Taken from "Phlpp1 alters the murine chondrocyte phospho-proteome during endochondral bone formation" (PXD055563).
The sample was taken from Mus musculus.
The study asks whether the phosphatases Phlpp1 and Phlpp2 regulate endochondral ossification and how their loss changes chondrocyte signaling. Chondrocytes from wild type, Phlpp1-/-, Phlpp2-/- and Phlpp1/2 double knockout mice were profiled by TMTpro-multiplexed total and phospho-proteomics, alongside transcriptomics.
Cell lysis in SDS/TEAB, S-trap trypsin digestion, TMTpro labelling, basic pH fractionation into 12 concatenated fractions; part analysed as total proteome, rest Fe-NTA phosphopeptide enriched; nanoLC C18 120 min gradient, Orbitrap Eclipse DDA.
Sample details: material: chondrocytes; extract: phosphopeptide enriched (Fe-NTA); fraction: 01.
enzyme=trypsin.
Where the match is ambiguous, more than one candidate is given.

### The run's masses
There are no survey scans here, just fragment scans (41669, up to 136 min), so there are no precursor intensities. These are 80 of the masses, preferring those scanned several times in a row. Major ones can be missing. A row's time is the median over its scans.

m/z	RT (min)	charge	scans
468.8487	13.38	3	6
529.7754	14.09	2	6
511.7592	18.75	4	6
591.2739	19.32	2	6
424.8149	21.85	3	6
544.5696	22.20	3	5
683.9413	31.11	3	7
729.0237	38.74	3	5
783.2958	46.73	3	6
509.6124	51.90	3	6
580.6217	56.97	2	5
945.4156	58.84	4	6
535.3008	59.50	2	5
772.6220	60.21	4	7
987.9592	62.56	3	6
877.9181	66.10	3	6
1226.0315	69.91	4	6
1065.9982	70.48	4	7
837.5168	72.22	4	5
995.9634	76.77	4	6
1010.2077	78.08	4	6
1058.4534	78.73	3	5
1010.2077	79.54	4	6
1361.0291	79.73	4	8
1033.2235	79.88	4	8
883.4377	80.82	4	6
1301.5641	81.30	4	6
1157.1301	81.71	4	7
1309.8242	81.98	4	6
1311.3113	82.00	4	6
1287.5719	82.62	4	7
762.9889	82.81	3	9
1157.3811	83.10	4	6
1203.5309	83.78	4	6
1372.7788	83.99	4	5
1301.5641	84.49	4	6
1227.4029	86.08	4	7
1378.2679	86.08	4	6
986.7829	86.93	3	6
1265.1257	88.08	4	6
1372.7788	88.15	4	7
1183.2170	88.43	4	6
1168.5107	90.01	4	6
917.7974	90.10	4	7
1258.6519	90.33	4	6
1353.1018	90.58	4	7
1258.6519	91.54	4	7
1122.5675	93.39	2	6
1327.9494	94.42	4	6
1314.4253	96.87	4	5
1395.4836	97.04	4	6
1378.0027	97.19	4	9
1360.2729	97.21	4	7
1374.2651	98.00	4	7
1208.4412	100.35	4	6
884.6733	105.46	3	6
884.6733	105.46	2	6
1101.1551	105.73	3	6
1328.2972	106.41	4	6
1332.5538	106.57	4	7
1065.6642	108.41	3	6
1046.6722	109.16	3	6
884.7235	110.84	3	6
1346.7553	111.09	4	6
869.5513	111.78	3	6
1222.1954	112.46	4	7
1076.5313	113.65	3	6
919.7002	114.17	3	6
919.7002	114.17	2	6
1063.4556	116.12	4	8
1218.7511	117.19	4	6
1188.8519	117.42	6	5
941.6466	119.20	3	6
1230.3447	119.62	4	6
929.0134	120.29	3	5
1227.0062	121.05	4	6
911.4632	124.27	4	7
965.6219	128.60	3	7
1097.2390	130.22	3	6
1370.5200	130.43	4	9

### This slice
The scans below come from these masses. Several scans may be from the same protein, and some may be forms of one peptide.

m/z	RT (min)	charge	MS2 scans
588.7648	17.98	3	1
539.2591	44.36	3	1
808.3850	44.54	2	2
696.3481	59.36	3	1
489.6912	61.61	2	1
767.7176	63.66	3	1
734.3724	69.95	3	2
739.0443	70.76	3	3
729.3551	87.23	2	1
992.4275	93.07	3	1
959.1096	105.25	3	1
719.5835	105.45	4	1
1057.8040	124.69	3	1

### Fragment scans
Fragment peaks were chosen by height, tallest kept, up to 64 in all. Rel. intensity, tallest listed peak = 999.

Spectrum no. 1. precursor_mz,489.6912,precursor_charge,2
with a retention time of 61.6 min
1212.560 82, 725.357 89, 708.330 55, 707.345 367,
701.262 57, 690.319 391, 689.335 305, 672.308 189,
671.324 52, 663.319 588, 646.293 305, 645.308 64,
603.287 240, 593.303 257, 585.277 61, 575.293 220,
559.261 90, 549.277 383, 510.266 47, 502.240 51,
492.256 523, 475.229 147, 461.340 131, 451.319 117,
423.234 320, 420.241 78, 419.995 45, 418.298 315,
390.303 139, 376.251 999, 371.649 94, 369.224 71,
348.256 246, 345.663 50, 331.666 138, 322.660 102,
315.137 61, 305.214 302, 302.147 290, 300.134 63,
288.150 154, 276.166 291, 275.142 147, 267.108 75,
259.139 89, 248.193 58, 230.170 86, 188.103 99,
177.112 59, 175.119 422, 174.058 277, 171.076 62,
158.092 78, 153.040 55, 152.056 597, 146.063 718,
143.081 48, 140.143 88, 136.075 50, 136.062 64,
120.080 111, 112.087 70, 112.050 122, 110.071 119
Identified fragments: 112.087 is imm. R-17, 120.080 is imm. F, 146.063 is a1, 158.092 is y1-17, 174.058 is b1, 175.119 is y1, 259.139 is y2-17, 276.166 is y2, 423.234 is y3, 492.256 is y4-98, 593.303 is y5-98, 707.345 is y6-98
Matches:
1. [+42.0106]-MNTS[+79.9663]FTR: 65%
2. [+42.0106]-MNT[+79.9663]SFTR: 30%
Protein: 2',3'-cyclic-nucleotide 3'-phosphodiesterase (Cnp, P16330)

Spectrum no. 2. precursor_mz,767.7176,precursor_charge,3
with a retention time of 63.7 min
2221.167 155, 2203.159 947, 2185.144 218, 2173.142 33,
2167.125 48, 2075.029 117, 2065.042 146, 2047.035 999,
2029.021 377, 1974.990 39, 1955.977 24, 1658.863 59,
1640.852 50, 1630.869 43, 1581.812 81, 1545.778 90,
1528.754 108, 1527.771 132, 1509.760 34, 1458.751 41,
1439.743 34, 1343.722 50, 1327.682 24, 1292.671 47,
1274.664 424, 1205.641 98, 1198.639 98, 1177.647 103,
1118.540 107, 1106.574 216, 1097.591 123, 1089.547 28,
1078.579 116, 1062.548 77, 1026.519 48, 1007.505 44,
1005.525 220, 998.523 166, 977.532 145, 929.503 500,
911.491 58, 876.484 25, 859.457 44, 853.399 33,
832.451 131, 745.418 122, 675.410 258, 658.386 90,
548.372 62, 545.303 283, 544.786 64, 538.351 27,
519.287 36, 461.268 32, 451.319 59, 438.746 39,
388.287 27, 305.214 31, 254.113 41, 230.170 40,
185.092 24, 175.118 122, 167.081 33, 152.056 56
Identified fragments: 167.081 is internal PS-18, 175.118 is y1, 185.092 is internal PS, 305.214 is cleaved tag, 438.746 is b5^2+, 544.786 is b7-18^2+, 545.303 is y5, 658.386 is y6, 675.410 is b3, 745.418 is y7, 832.451 is y8, 859.457 is b5-17, 876.484 is b5, 911.491 is y9-18, 929.503 is y9, 977.532 is a6, 998.523 is y10-98, 1005.525 is b6, 1078.579 is a7, 1089.547 is b7-17, 1097.591 is y11-98, 1106.574 is b7, 1177.647 is a8, 1198.639 is y12-98, 1205.641 is b8, 1274.664 is b9-98, 1327.682 is y13-98, 1458.751 is b11-98, 1528.754 is y15-98, 1545.778 is b12-98, 1658.863 is b13-98
Matches:
1. [+304.2071]-RVDSNETVS[+79.9663]PSSLPSSVR: 99%
Protein: Ubiquitin carboxyl-terminal hydrolase 53 (Usp53, P15975)

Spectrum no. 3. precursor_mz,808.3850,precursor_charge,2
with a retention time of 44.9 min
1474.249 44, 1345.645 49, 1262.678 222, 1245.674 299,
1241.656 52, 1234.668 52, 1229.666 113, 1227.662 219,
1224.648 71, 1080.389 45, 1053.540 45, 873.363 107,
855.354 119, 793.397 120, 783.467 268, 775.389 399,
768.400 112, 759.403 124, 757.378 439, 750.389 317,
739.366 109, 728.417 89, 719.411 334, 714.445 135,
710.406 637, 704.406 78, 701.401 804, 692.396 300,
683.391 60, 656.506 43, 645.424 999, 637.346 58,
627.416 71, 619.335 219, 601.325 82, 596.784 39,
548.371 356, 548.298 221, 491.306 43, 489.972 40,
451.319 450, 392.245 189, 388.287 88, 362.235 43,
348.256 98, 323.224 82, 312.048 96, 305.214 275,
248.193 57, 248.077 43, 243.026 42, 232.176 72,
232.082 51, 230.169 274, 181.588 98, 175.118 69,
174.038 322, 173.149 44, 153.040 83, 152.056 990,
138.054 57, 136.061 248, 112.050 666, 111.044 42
Identified fragments: 305.214 is cleaved tag, 392.245 is b1, 451.319 is y1, 548.298 is b3-18, 548.371 is y2, 619.335 is b4-18, 627.416 is y3-18, 637.346 is b4, 645.424 is y3, 714.445 is y4-98, 873.363 is b6-98
Matches:
1. [+304.2071]-SSSAS[+79.9663]S[+79.9663]PPK[+304.2071]: 80%
2. [+304.2071]-SSS[+79.9663]ASS[+79.9663]PPK[+304.2071]: 10%
3. [+304.2071]-SS[+79.9663]SASS[+79.9663]PPK[+304.2071]: 5%
Protein: Isoform B of Methyl-CpG-binding protein 2 (Mecp2, Q9Z2D6-2) (or a close relative)

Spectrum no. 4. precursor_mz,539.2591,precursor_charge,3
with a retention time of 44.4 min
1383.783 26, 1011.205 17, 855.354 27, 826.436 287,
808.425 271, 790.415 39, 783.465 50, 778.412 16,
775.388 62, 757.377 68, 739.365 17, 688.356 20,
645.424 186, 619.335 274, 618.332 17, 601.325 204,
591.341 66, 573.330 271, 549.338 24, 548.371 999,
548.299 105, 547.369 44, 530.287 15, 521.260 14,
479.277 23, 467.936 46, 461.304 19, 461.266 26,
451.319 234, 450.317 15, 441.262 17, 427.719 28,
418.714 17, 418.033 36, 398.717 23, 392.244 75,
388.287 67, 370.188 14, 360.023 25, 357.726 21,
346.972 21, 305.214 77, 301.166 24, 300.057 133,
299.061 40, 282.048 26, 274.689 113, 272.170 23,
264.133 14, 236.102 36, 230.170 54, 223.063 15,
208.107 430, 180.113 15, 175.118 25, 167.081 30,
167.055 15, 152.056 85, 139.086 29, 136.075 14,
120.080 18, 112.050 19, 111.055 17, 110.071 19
Identified fragments: 274.689 is y2^2+, 305.214 is cleaved tag, 357.726 is y4-98^2+, 392.244 is b1, 451.319 is y1, 461.266 is b2-18, 479.277 is b2, 548.299 is b3-98, 548.371 is y2, 619.335 is b4-98, 645.424 is y3
Matches:
1. [+304.2071]-SSS[+79.9663]ASS[+79.9663]PPK[+304.2071]: 70%
2. [+304.2071]-SSSAS[+79.9663]S[+79.9663]PPK[+304.2071]: 20%
Protein: Isoform B of Methyl-CpG-binding protein 2 (Mecp2, Q9Z2D6-2) (or a close relative)

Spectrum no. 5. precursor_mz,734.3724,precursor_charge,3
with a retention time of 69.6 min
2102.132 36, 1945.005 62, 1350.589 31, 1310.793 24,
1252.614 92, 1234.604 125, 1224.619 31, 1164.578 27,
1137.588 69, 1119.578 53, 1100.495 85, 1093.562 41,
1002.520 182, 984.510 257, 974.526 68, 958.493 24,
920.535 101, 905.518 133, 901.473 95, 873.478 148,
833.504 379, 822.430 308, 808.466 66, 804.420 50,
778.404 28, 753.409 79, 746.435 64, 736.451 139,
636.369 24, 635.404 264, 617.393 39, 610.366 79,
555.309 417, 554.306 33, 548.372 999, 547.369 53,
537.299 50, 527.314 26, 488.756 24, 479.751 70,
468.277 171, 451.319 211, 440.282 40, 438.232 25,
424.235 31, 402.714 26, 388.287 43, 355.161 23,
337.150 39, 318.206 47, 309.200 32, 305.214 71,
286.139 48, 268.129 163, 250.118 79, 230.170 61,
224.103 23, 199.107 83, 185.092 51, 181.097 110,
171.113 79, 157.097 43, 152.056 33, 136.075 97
Identified fragments: 136.075 is imm. Y, 157.097 is internal SP-28, 171.113 is internal PT-28, 181.097 is internal PT-18, 185.092 is internal SP, 199.107 is internal PT, 268.129 is internal SPT-18, 286.139 is internal SPT, 305.214 is cleaved tag, 309.200 is y3-18^2+, 318.206 is y3^2+, 440.282 is a1, 451.319 is y1, 468.277 is b1, 527.314 is a2, 537.299 is b2-18, 548.372 is y2, 555.309 is b2, 617.393 is y3-18, 635.404 is y3, 736.451 is y4, 753.409 is b4, 822.430 is b5-98, 833.504 is y5, 920.535 is y6, 1100.495 is b7-18, 1350.589 is b9-18
Matches:
1. [+304.2071]-YSPTS[+79.9663]PTYSPTSPK[+304.2071]: 98%
Protein: DNA-directed RNA polymerase II subunit RPB1 (Polr2a, P08775)

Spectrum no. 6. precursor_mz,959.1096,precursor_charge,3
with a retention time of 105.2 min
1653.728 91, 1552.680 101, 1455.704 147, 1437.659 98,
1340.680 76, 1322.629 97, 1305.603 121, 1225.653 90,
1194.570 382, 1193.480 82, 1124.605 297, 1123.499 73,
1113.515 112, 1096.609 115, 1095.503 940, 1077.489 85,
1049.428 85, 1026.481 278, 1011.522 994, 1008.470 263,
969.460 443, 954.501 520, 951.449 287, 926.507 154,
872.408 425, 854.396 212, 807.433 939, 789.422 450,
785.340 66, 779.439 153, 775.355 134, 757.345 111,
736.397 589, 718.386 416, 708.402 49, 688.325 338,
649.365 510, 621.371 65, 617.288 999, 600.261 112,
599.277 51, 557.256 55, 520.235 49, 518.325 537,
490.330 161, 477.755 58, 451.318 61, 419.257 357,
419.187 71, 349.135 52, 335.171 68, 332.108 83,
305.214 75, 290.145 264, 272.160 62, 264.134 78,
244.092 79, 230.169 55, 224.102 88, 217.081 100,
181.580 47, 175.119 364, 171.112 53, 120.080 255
Identified fragments: 120.080 is imm. F, 171.112 is internal GL, 175.119 is y1, 217.081 is internal TD, 244.092 is internal DQ, 272.160 is internal GLT, 290.145 is y2, 305.214 is cleaved tag, 332.108 is internal TDD, 419.187 is y3, 419.257 is b1, 490.330 is a2, 518.325 is b2, 520.235 is y4, 599.277 is y5-18, 600.261 is y5-17, 617.288 is y5, 621.371 is a3, 649.365 is b3, 688.325 is y6, 708.402 is a4, 718.386 is b4-18, 736.397 is b4, 757.345 is y7-18, 775.355 is y7, 779.439 is a5, 789.422 is b5-18, 807.433 is b5, 854.396 is y8-18, 872.408 is y8, 926.507 is a6, 951.449 is y9-18, 954.501 is b6, 969.460 is y9, 1008.470 is y10-18, 1011.522 is b7, 1026.481 is y10, 1095.503 is y11-98, 1096.609 is a8, 1124.605 is b8, 1193.480 is y11, 1194.570 is y12-98, 1225.653 is b9, 1322.629 is y13-98, 1340.680 is b10, 1437.659 is y14-98, 1455.704 is b11, 1552.680 is y15-98, 1653.728 is y16-98
Matches:
1. [+304.2071]-NVMSAFGLTDDQVS[+79.9663]GPPSAPTEDR: 99%
Protein: TFG protein (Tfg, Q9Z1A1)

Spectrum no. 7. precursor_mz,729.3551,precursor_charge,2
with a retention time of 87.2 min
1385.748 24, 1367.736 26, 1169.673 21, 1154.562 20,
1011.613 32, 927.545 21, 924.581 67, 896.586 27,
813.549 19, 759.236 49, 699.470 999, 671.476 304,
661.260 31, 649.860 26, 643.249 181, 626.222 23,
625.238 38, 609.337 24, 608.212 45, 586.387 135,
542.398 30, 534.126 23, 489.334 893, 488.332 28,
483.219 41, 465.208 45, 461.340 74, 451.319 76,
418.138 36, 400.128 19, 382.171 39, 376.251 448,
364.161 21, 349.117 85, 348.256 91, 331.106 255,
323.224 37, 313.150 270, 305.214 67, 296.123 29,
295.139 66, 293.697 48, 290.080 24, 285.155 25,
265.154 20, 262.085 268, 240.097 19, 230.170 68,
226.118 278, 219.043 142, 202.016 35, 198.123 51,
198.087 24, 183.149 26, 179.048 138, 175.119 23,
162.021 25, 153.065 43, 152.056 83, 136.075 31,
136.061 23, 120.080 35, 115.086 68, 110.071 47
Identified fragments: 179.048 is y1, 198.123 is internal PQ-28, 226.118 is internal PQ, 262.085 is y2-98, 295.139 is internal PQS-18, 305.214 is cleaved tag, 313.150 is internal PQS, 348.256 is a1, 349.117 is y3-98, 376.251 is b1, 461.340 is a2, 489.334 is b2, 534.126 is y4, 586.387 is b3, 661.260 is y6-98, 671.476 is a4, 699.470 is b4, 759.236 is y6, 896.586 is a6, 924.581 is b6, 1011.613 is b7
Matches:
1. [+304.2071]-ALPLPQSST[+79.9663]C[+57.0215]: 80%
2. [+304.2071]-ALPLPQSS[+79.9663]TC[+57.0215]: 20%
Protein: Insulin-like growth factor 1 receptor (Igf1r, Q60751)

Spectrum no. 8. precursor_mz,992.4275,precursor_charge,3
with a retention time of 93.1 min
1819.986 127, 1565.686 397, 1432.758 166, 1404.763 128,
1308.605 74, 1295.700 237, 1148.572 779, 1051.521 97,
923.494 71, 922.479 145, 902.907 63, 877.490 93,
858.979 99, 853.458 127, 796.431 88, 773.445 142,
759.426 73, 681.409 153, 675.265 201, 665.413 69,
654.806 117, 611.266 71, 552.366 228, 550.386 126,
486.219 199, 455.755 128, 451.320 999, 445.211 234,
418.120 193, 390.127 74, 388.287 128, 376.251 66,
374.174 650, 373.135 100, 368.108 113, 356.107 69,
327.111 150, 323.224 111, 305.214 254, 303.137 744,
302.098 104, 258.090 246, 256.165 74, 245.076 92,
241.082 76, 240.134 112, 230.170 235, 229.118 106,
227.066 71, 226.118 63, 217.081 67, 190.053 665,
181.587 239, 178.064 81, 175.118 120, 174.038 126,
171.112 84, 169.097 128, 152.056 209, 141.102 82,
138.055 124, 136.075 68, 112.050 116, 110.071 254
Identified fragments: 141.102 is internal PA-28, 169.097 is internal PA, 171.112 is internal IG, 190.053 is b1, 217.081 is internal DE-28, 227.066 is internal DE-18, 229.118 is internal DI, 240.134 is internal PAA, 245.076 is internal DE, 256.165 is internal LAA, 258.090 is internal PC[+57.0215], 302.098 is internal ADD, 303.137 is b2, 305.214 is cleaved tag, 373.135 is internal AADD, 374.174 is b3, 418.120 is internal PC[+57.0215]C[+57.0215], 445.211 is b4, 451.320 is y1, 552.366 is y2, 611.266 is b6-64, 654.806 is y9-98^2+, 675.265 is b6, 681.409 is y3, 796.431 is y4, 853.458 is y5, 902.907 is y14-98^2+, 922.479 is y6-98, 1051.521 is y7-98, 1148.572 is y8-98, 1308.605 is y9-98, 1565.686 is y11-98
Matches:
1. [+42.0106]-M[+15.9949]LAADDIGEVPAAPC[+57.0215]C[+57.0215]PES[+79.9663]GDETK[+304.2071]: 99%
Protein: RAD50-interacting protein 1 (Rint1, Q8BZ36)

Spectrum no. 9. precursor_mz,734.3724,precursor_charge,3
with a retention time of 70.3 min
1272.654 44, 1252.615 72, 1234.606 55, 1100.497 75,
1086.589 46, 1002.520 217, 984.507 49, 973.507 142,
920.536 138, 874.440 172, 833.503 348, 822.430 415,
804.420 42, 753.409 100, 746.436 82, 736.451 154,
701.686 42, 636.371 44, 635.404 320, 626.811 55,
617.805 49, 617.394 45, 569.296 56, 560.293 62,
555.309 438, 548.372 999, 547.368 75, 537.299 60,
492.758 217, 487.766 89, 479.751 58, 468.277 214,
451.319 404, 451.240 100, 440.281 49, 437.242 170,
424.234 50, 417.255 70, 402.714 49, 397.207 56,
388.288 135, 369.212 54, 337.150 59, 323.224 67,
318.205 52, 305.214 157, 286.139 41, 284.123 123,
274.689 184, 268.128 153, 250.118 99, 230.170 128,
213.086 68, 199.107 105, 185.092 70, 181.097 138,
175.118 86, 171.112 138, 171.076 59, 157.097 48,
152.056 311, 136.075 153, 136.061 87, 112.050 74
The same precursor as scan 5. Shared peaks include that scan's b4, y1, y2, y3, y3^2+, y4, y5 and y6.
Identified fragments: 136.075 is imm. Y, 157.097 is internal SP-28, 171.112 is internal PT-28, 181.097 is internal PT-18, 185.092 is internal SP, 199.107 is internal PT, 268.128 is internal SPT-18, 274.689 is y2^2+, 286.139 is internal SPT, 305.214 is cleaved tag, 318.205 is y3^2+, 417.255 is y5^2+, 440.281 is a1, 451.319 is y1, 468.277 is b1, 537.299 is b2-18, 548.372 is y2, 555.309 is b2, 617.394 is y3-18, 635.404 is y3, 736.451 is y4, 753.409 is b4, 822.430 is b5-98, 833.503 is y5, 920.536 is y6, 1100.497 is b7-18
Matches:
1. [+304.2071]-YSPTS[+79.9663]PTYSPTSPK[+304.2071]: 98%
Protein: DNA-directed RNA polymerase II subunit RPB1 (Polr2a, P08775)

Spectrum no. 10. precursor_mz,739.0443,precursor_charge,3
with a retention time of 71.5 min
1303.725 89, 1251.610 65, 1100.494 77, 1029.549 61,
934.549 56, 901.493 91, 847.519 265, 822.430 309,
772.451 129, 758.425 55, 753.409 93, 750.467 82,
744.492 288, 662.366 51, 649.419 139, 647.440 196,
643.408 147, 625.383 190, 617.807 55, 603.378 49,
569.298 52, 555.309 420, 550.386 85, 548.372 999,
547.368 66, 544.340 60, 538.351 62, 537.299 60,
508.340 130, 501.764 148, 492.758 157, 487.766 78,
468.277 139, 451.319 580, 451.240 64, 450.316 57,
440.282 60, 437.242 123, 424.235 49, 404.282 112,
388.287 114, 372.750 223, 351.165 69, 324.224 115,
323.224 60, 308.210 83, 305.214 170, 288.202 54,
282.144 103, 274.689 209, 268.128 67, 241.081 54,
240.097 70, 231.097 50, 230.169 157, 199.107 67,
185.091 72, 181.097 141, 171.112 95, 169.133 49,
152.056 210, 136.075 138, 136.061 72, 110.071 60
Identified fragments: 136.075 is imm. Y, 171.112 is internal PT-28, 181.097 is internal PT-18, 185.091 is internal SP, 199.107 is internal PT, 274.689 is y2^2+, 305.214 is cleaved tag, 440.282 is a1, 451.319 is y1, 468.277 is b1, 537.299 is b2-18, 548.372 is y2, 555.309 is b2, 649.419 is y3, 750.467 is y4, 753.409 is b4, 822.430 is b5-98, 847.519 is y5, 934.549 is y6, 1100.494 is b7-18
Matches:
1. [+304.2071]-YSPTS[+79.9663]PTYSPTTPK[+304.2071]: 95%
Protein: DNA-directed RNA polymerase II subunit RPB1 (Polr2a, P08775)

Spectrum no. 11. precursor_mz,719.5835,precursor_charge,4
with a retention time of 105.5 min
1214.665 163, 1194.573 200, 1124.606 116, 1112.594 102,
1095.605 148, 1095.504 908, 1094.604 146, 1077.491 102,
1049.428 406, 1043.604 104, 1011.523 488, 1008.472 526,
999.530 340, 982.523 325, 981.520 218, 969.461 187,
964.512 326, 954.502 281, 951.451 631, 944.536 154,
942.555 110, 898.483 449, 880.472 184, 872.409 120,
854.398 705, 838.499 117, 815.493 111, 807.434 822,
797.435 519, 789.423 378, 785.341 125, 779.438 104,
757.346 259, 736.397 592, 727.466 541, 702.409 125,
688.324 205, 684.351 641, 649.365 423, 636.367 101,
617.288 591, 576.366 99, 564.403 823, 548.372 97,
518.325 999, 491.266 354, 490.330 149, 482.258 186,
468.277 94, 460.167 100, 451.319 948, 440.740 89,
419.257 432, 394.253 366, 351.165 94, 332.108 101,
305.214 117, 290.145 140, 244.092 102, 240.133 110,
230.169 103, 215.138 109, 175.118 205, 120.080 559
The same neutral mass as scan 6, in a different charge state and at about the same time. A modification may sit on another residue here, which would move the fragments between the two sites. Shared peaks include scan 6's b5, b6, b7, b8, y1, y2, y5 and y6.
Identified fragments: 120.080 is imm. F, 175.118 is y1, 215.138 is internal LT, 244.092 is internal DQ, 290.145 is y2, 305.214 is cleaved tag, 332.108 is internal TDD, 419.257 is b1, 460.167 is internal TDDQ, 490.330 is a2, 518.325 is b2, 617.288 is y5, 649.365 is b3, 688.324 is y6, 736.397 is b4, 757.346 is y7-98, 779.438 is a5, 789.423 is b5-18, 807.434 is b5, 854.398 is y8-98, 951.451 is y9-98, 954.502 is b6, 1008.472 is y10-98, 1011.523 is b7, 1049.428 is y9, 1095.504 is y11-98, 1124.606 is b8, 1194.573 is y12-98
Matches:
1. [+304.2071]-NVMSAFGLTDDQVSGPPS[+79.9663]APTEDR: 99%
Protein: TFG protein (Tfg, Q9Z1A1)
Likely also present: [+304.2071]-YSELTTLTSQYIK[+304.2071]/3 at m/z 719.08, with 451.319 is y1, 564.403 is y2, 684.351 is b3, 727.466 is y3, 797.435 is b4, 898.483 is b5, 942.555 is y5, 999.530 is b6, 1043.604 is y6

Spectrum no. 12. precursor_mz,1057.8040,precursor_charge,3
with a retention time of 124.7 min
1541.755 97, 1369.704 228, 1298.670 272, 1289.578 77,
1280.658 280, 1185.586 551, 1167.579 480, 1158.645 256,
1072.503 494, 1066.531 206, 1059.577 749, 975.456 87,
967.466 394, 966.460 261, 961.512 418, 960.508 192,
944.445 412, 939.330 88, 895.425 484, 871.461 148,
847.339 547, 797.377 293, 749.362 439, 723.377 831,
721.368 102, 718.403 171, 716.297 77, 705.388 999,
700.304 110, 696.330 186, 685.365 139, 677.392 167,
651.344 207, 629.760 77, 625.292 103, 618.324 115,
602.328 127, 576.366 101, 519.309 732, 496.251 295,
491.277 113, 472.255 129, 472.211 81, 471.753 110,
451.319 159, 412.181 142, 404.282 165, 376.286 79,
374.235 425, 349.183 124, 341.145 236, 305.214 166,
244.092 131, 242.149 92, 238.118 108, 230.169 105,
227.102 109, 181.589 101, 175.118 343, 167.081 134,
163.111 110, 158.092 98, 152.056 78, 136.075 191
Identified fragments: 158.092 is y1-17, 175.118 is y1, 244.092 is internal GDA, 305.214 is cleaved tag, 341.145 is internal PEN, 349.183 is y3, 412.181 is internal PENA, 472.211 is b1, 496.251 is y4, 602.328 is b3-98, 625.292 is y5, 696.330 is y6, 700.304 is b3, 749.362 is b4-98, 797.377 is y7, 847.339 is b4, 944.445 is y8, 975.456 is b6-98, 1072.503 is y9, 1167.579 is y10-18, 1185.586 is y10, 1280.658 is y11-18, 1289.578 is b9-98, 1298.670 is y11, 1369.704 is y12, 1541.755 is y14
Matches:
1. [+304.2071]-S[+79.9663]PMM[+15.9949]PENAENEGDALLQFTAEFSSR: 85%
2. [+304.2071]-S[+79.9663]PM[+15.9949]MPENAENEGDALLQFTAEFSSR: 15%
Protein: FAS-associated factor 1 (Faf1, P54731)

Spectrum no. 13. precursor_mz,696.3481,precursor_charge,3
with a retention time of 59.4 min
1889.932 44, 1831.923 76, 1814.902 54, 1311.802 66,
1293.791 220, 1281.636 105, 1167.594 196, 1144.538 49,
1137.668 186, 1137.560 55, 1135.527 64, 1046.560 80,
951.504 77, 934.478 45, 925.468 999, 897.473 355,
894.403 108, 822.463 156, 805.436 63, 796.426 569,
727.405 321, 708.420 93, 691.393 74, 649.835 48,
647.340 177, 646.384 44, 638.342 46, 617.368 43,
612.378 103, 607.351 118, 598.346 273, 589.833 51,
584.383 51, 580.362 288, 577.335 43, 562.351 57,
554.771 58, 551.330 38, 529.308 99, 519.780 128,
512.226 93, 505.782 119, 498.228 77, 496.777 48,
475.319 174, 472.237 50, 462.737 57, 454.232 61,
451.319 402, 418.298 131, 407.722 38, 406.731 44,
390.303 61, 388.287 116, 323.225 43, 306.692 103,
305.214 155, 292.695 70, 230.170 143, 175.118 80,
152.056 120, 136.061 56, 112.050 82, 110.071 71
Identified fragments: 110.071 is imm. H, 305.214 is cleaved tag, 306.692 is b3^2+, 390.303 is a1, 418.298 is b1, 451.319 is y1, 475.319 is b2, 512.226 is b6^2+, 519.780 is b7-98^2+, 562.351 is y2-18, 580.362 is y2, 584.383 is a3, 612.378 is b3, 691.393 is y3-17, 708.420 is y3, 727.405 is b4, 796.426 is b5-98, 805.436 is y4-17, 822.463 is y4, 894.403 is b5, 925.468 is b6-98, 934.478 is y5-17, 951.504 is y5, 1167.594 is b8-98, 1281.636 is b9-98
Matches:
1. [+304.2071]-IGHDS[+79.9663]ELENQEK[+304.2071]: 99%
Protein: Cytoplasmic dynein 1 intermediate chain 1 (Dync1i1, O88485)

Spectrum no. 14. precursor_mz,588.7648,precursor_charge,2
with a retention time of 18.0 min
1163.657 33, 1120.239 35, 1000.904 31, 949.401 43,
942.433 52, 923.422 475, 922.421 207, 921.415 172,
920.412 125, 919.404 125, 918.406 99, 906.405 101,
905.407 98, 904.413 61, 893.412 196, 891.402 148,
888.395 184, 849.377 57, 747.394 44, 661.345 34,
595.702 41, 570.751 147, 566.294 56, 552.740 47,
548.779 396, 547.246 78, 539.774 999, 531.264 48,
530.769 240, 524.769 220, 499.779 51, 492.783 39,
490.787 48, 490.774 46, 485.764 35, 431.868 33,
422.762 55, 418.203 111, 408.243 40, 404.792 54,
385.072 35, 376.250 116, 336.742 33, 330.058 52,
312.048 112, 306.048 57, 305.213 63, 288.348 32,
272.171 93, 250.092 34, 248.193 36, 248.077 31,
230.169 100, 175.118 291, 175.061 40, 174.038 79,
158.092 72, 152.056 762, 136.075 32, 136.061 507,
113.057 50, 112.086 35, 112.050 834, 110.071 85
Identified fragments: 112.086 is imm. R-17, 158.092 is y1-17, 175.118 is y1, 305.213 is cleaved tag, 376.250 is b1, 418.203 is y3, 539.774 is p-98^2+, 547.246 is y4, 661.345 is b4-98
Matches:
1. [+304.2071]-ASS[+79.9663]ENER: 55%
2. [+304.2071]-AS[+79.9663]SENER: 40%
Protein: UV radiation resistance-associated protein (Uvrag, Q8K245)

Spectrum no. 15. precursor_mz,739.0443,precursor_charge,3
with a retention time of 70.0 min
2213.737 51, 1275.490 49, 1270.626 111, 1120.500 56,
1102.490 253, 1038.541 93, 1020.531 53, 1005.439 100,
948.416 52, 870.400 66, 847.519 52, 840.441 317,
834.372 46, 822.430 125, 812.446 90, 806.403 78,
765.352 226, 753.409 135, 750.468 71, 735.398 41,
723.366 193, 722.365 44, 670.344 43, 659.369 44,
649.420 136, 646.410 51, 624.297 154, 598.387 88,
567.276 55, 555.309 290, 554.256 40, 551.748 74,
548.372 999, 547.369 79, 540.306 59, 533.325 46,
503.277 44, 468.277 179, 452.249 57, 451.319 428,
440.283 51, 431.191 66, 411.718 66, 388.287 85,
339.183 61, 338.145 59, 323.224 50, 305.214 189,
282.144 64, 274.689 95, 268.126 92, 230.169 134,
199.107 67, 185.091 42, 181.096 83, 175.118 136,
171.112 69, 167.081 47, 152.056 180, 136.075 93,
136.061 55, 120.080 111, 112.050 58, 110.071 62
The same precursor as scan 10. A modification may sit on another residue here, which would move the fragments between the two sites. Recurring here: scan 10's b2, b4, y1, y2, y2^2+, y3, y4 and y5.
Identified fragments: 136.075 is imm. Y, 167.081 is internal SP-18, 171.112 is internal PT-28, 181.096 is internal PT-18, 185.091 is internal SP, 199.107 is internal PT, 274.689 is y2^2+, 305.214 is cleaved tag, 440.283 is a1, 451.319 is y1, 468.277 is b1, 540.306 is y7-98^2+, 548.372 is y2, 555.309 is b2, 649.420 is y3, 735.398 is b4-18, 750.468 is y4, 753.409 is b4, 812.446 is a5, 822.430 is b5-18, 840.441 is b5, 847.519 is y5, 1020.531 is b7-18, 1038.541 is b7, 1270.626 is b9-98
Matches:
1. [+304.2071]-YSPTSPTYS[+79.9663]PTTPK[+304.2071]: 98%
Protein: DNA-directed RNA polymerase II subunit RPB1 (Polr2a, P08775)

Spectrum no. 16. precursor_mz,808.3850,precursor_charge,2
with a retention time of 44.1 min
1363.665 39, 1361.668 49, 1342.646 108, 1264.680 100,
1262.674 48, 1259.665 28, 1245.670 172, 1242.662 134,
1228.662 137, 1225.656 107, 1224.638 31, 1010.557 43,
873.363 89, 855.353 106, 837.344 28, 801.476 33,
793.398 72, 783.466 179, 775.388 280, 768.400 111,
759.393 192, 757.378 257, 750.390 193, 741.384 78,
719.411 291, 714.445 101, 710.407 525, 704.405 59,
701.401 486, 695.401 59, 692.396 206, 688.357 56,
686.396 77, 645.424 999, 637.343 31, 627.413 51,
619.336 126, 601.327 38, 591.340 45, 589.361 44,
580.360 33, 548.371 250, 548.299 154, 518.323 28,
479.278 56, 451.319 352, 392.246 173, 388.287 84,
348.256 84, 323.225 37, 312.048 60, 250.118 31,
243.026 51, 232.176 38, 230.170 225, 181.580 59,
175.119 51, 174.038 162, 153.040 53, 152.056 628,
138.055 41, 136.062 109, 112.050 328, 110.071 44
Identified fragments: 392.246 is b1, 451.319 is y1, 479.278 is b2, 548.299 is b3-98, 548.371 is y2, 619.336 is b4-98, 627.413 is y3-18, 645.424 is y3, 714.445 is y4-98, 759.393 is p-98^2+, 801.476 is y5-98, 873.363 is b6-98
Matches:
1. [+304.2071]-SSS[+79.9663]ASS[+79.9663]PPK[+304.2071]: 80%
2. [+304.2071]-SSSAS[+79.9663]S[+79.9663]PPK[+304.2071]: 15%
Protein: Isoform B of Methyl-CpG-binding protein 2 (Mecp2, Q9Z2D6-2) (or a close relative)

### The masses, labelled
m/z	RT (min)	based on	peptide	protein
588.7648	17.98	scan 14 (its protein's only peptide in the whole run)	[+304.2071]-ASS[+79.9663]ENER (site uncertain)	Uvrag (rests on one peptide)
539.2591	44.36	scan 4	[+304.2071]-SSS[+79.9663]ASS[+79.9663]PPK[+304.2071] (site uncertain)	Mecp2 (or a close relative)
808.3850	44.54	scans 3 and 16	[+304.2071]-SSS[+79.9663]ASS[+79.9663]PPK[+304.2071] (site uncertain)	Mecp2 (or a close relative)
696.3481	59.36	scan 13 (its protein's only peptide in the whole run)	[+304.2071]-IGHDS[+79.9663]ELENQEK[+304.2071]	Dync1i1 (rests on one peptide)
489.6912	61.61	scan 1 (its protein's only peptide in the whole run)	[+42.0106]-MNTS[+79.9663]FTR (site uncertain)	Cnp (rests on one peptide)
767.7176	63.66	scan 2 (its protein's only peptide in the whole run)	[+304.2071]-RVDSNETVS[+79.9663]PSSLPSSVR	Usp53 (rests on one peptide)
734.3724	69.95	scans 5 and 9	[+304.2071]-YSPTS[+79.9663]PTYSPTSPK[+304.2071]	Polr2a
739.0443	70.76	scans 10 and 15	[+304.2071]-YSPTSPTYS[+79.9663]PTTPK[+304.2071]	Polr2a
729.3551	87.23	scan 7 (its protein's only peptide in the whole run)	[+304.2071]-ALPLPQSST[+79.9663]C[+57.0215] (site uncertain)	Igf1r (rests on one peptide)
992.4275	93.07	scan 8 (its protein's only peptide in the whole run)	[+42.0106]-M[+15.9949]LAADDIGEVPAAPC[+57.0215]C[+57.0215]PES[+79.9663]GDETK[+304.2071]	Rint1 (rests on one peptide)
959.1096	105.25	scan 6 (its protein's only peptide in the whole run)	[+304.2071]-NVMSAFGLTDDQVS[+79.9663]GPPSAPTEDR	Tfg (rests on one peptide)
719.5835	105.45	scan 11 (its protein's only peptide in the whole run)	[+304.2071]-NVMSAFGLTDDQVSGPPS[+79.9663]APTEDR	Tfg (rests on one peptide)
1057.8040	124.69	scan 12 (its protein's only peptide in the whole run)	[+304.2071]-S[+79.9663]PMM[+15.9949]PENAENEGDALLQFTAEFSSR (site uncertain)	Faf1 (rests on one peptide)

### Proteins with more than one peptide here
- Scans 5, 9, 10 and 15: 2 peptides of DNA-directed RNA polymerase II subunit RPB1 (Polr2a, P08775). These scans cover residues 1874-1887 and 1909-1922 of its 1970 residues.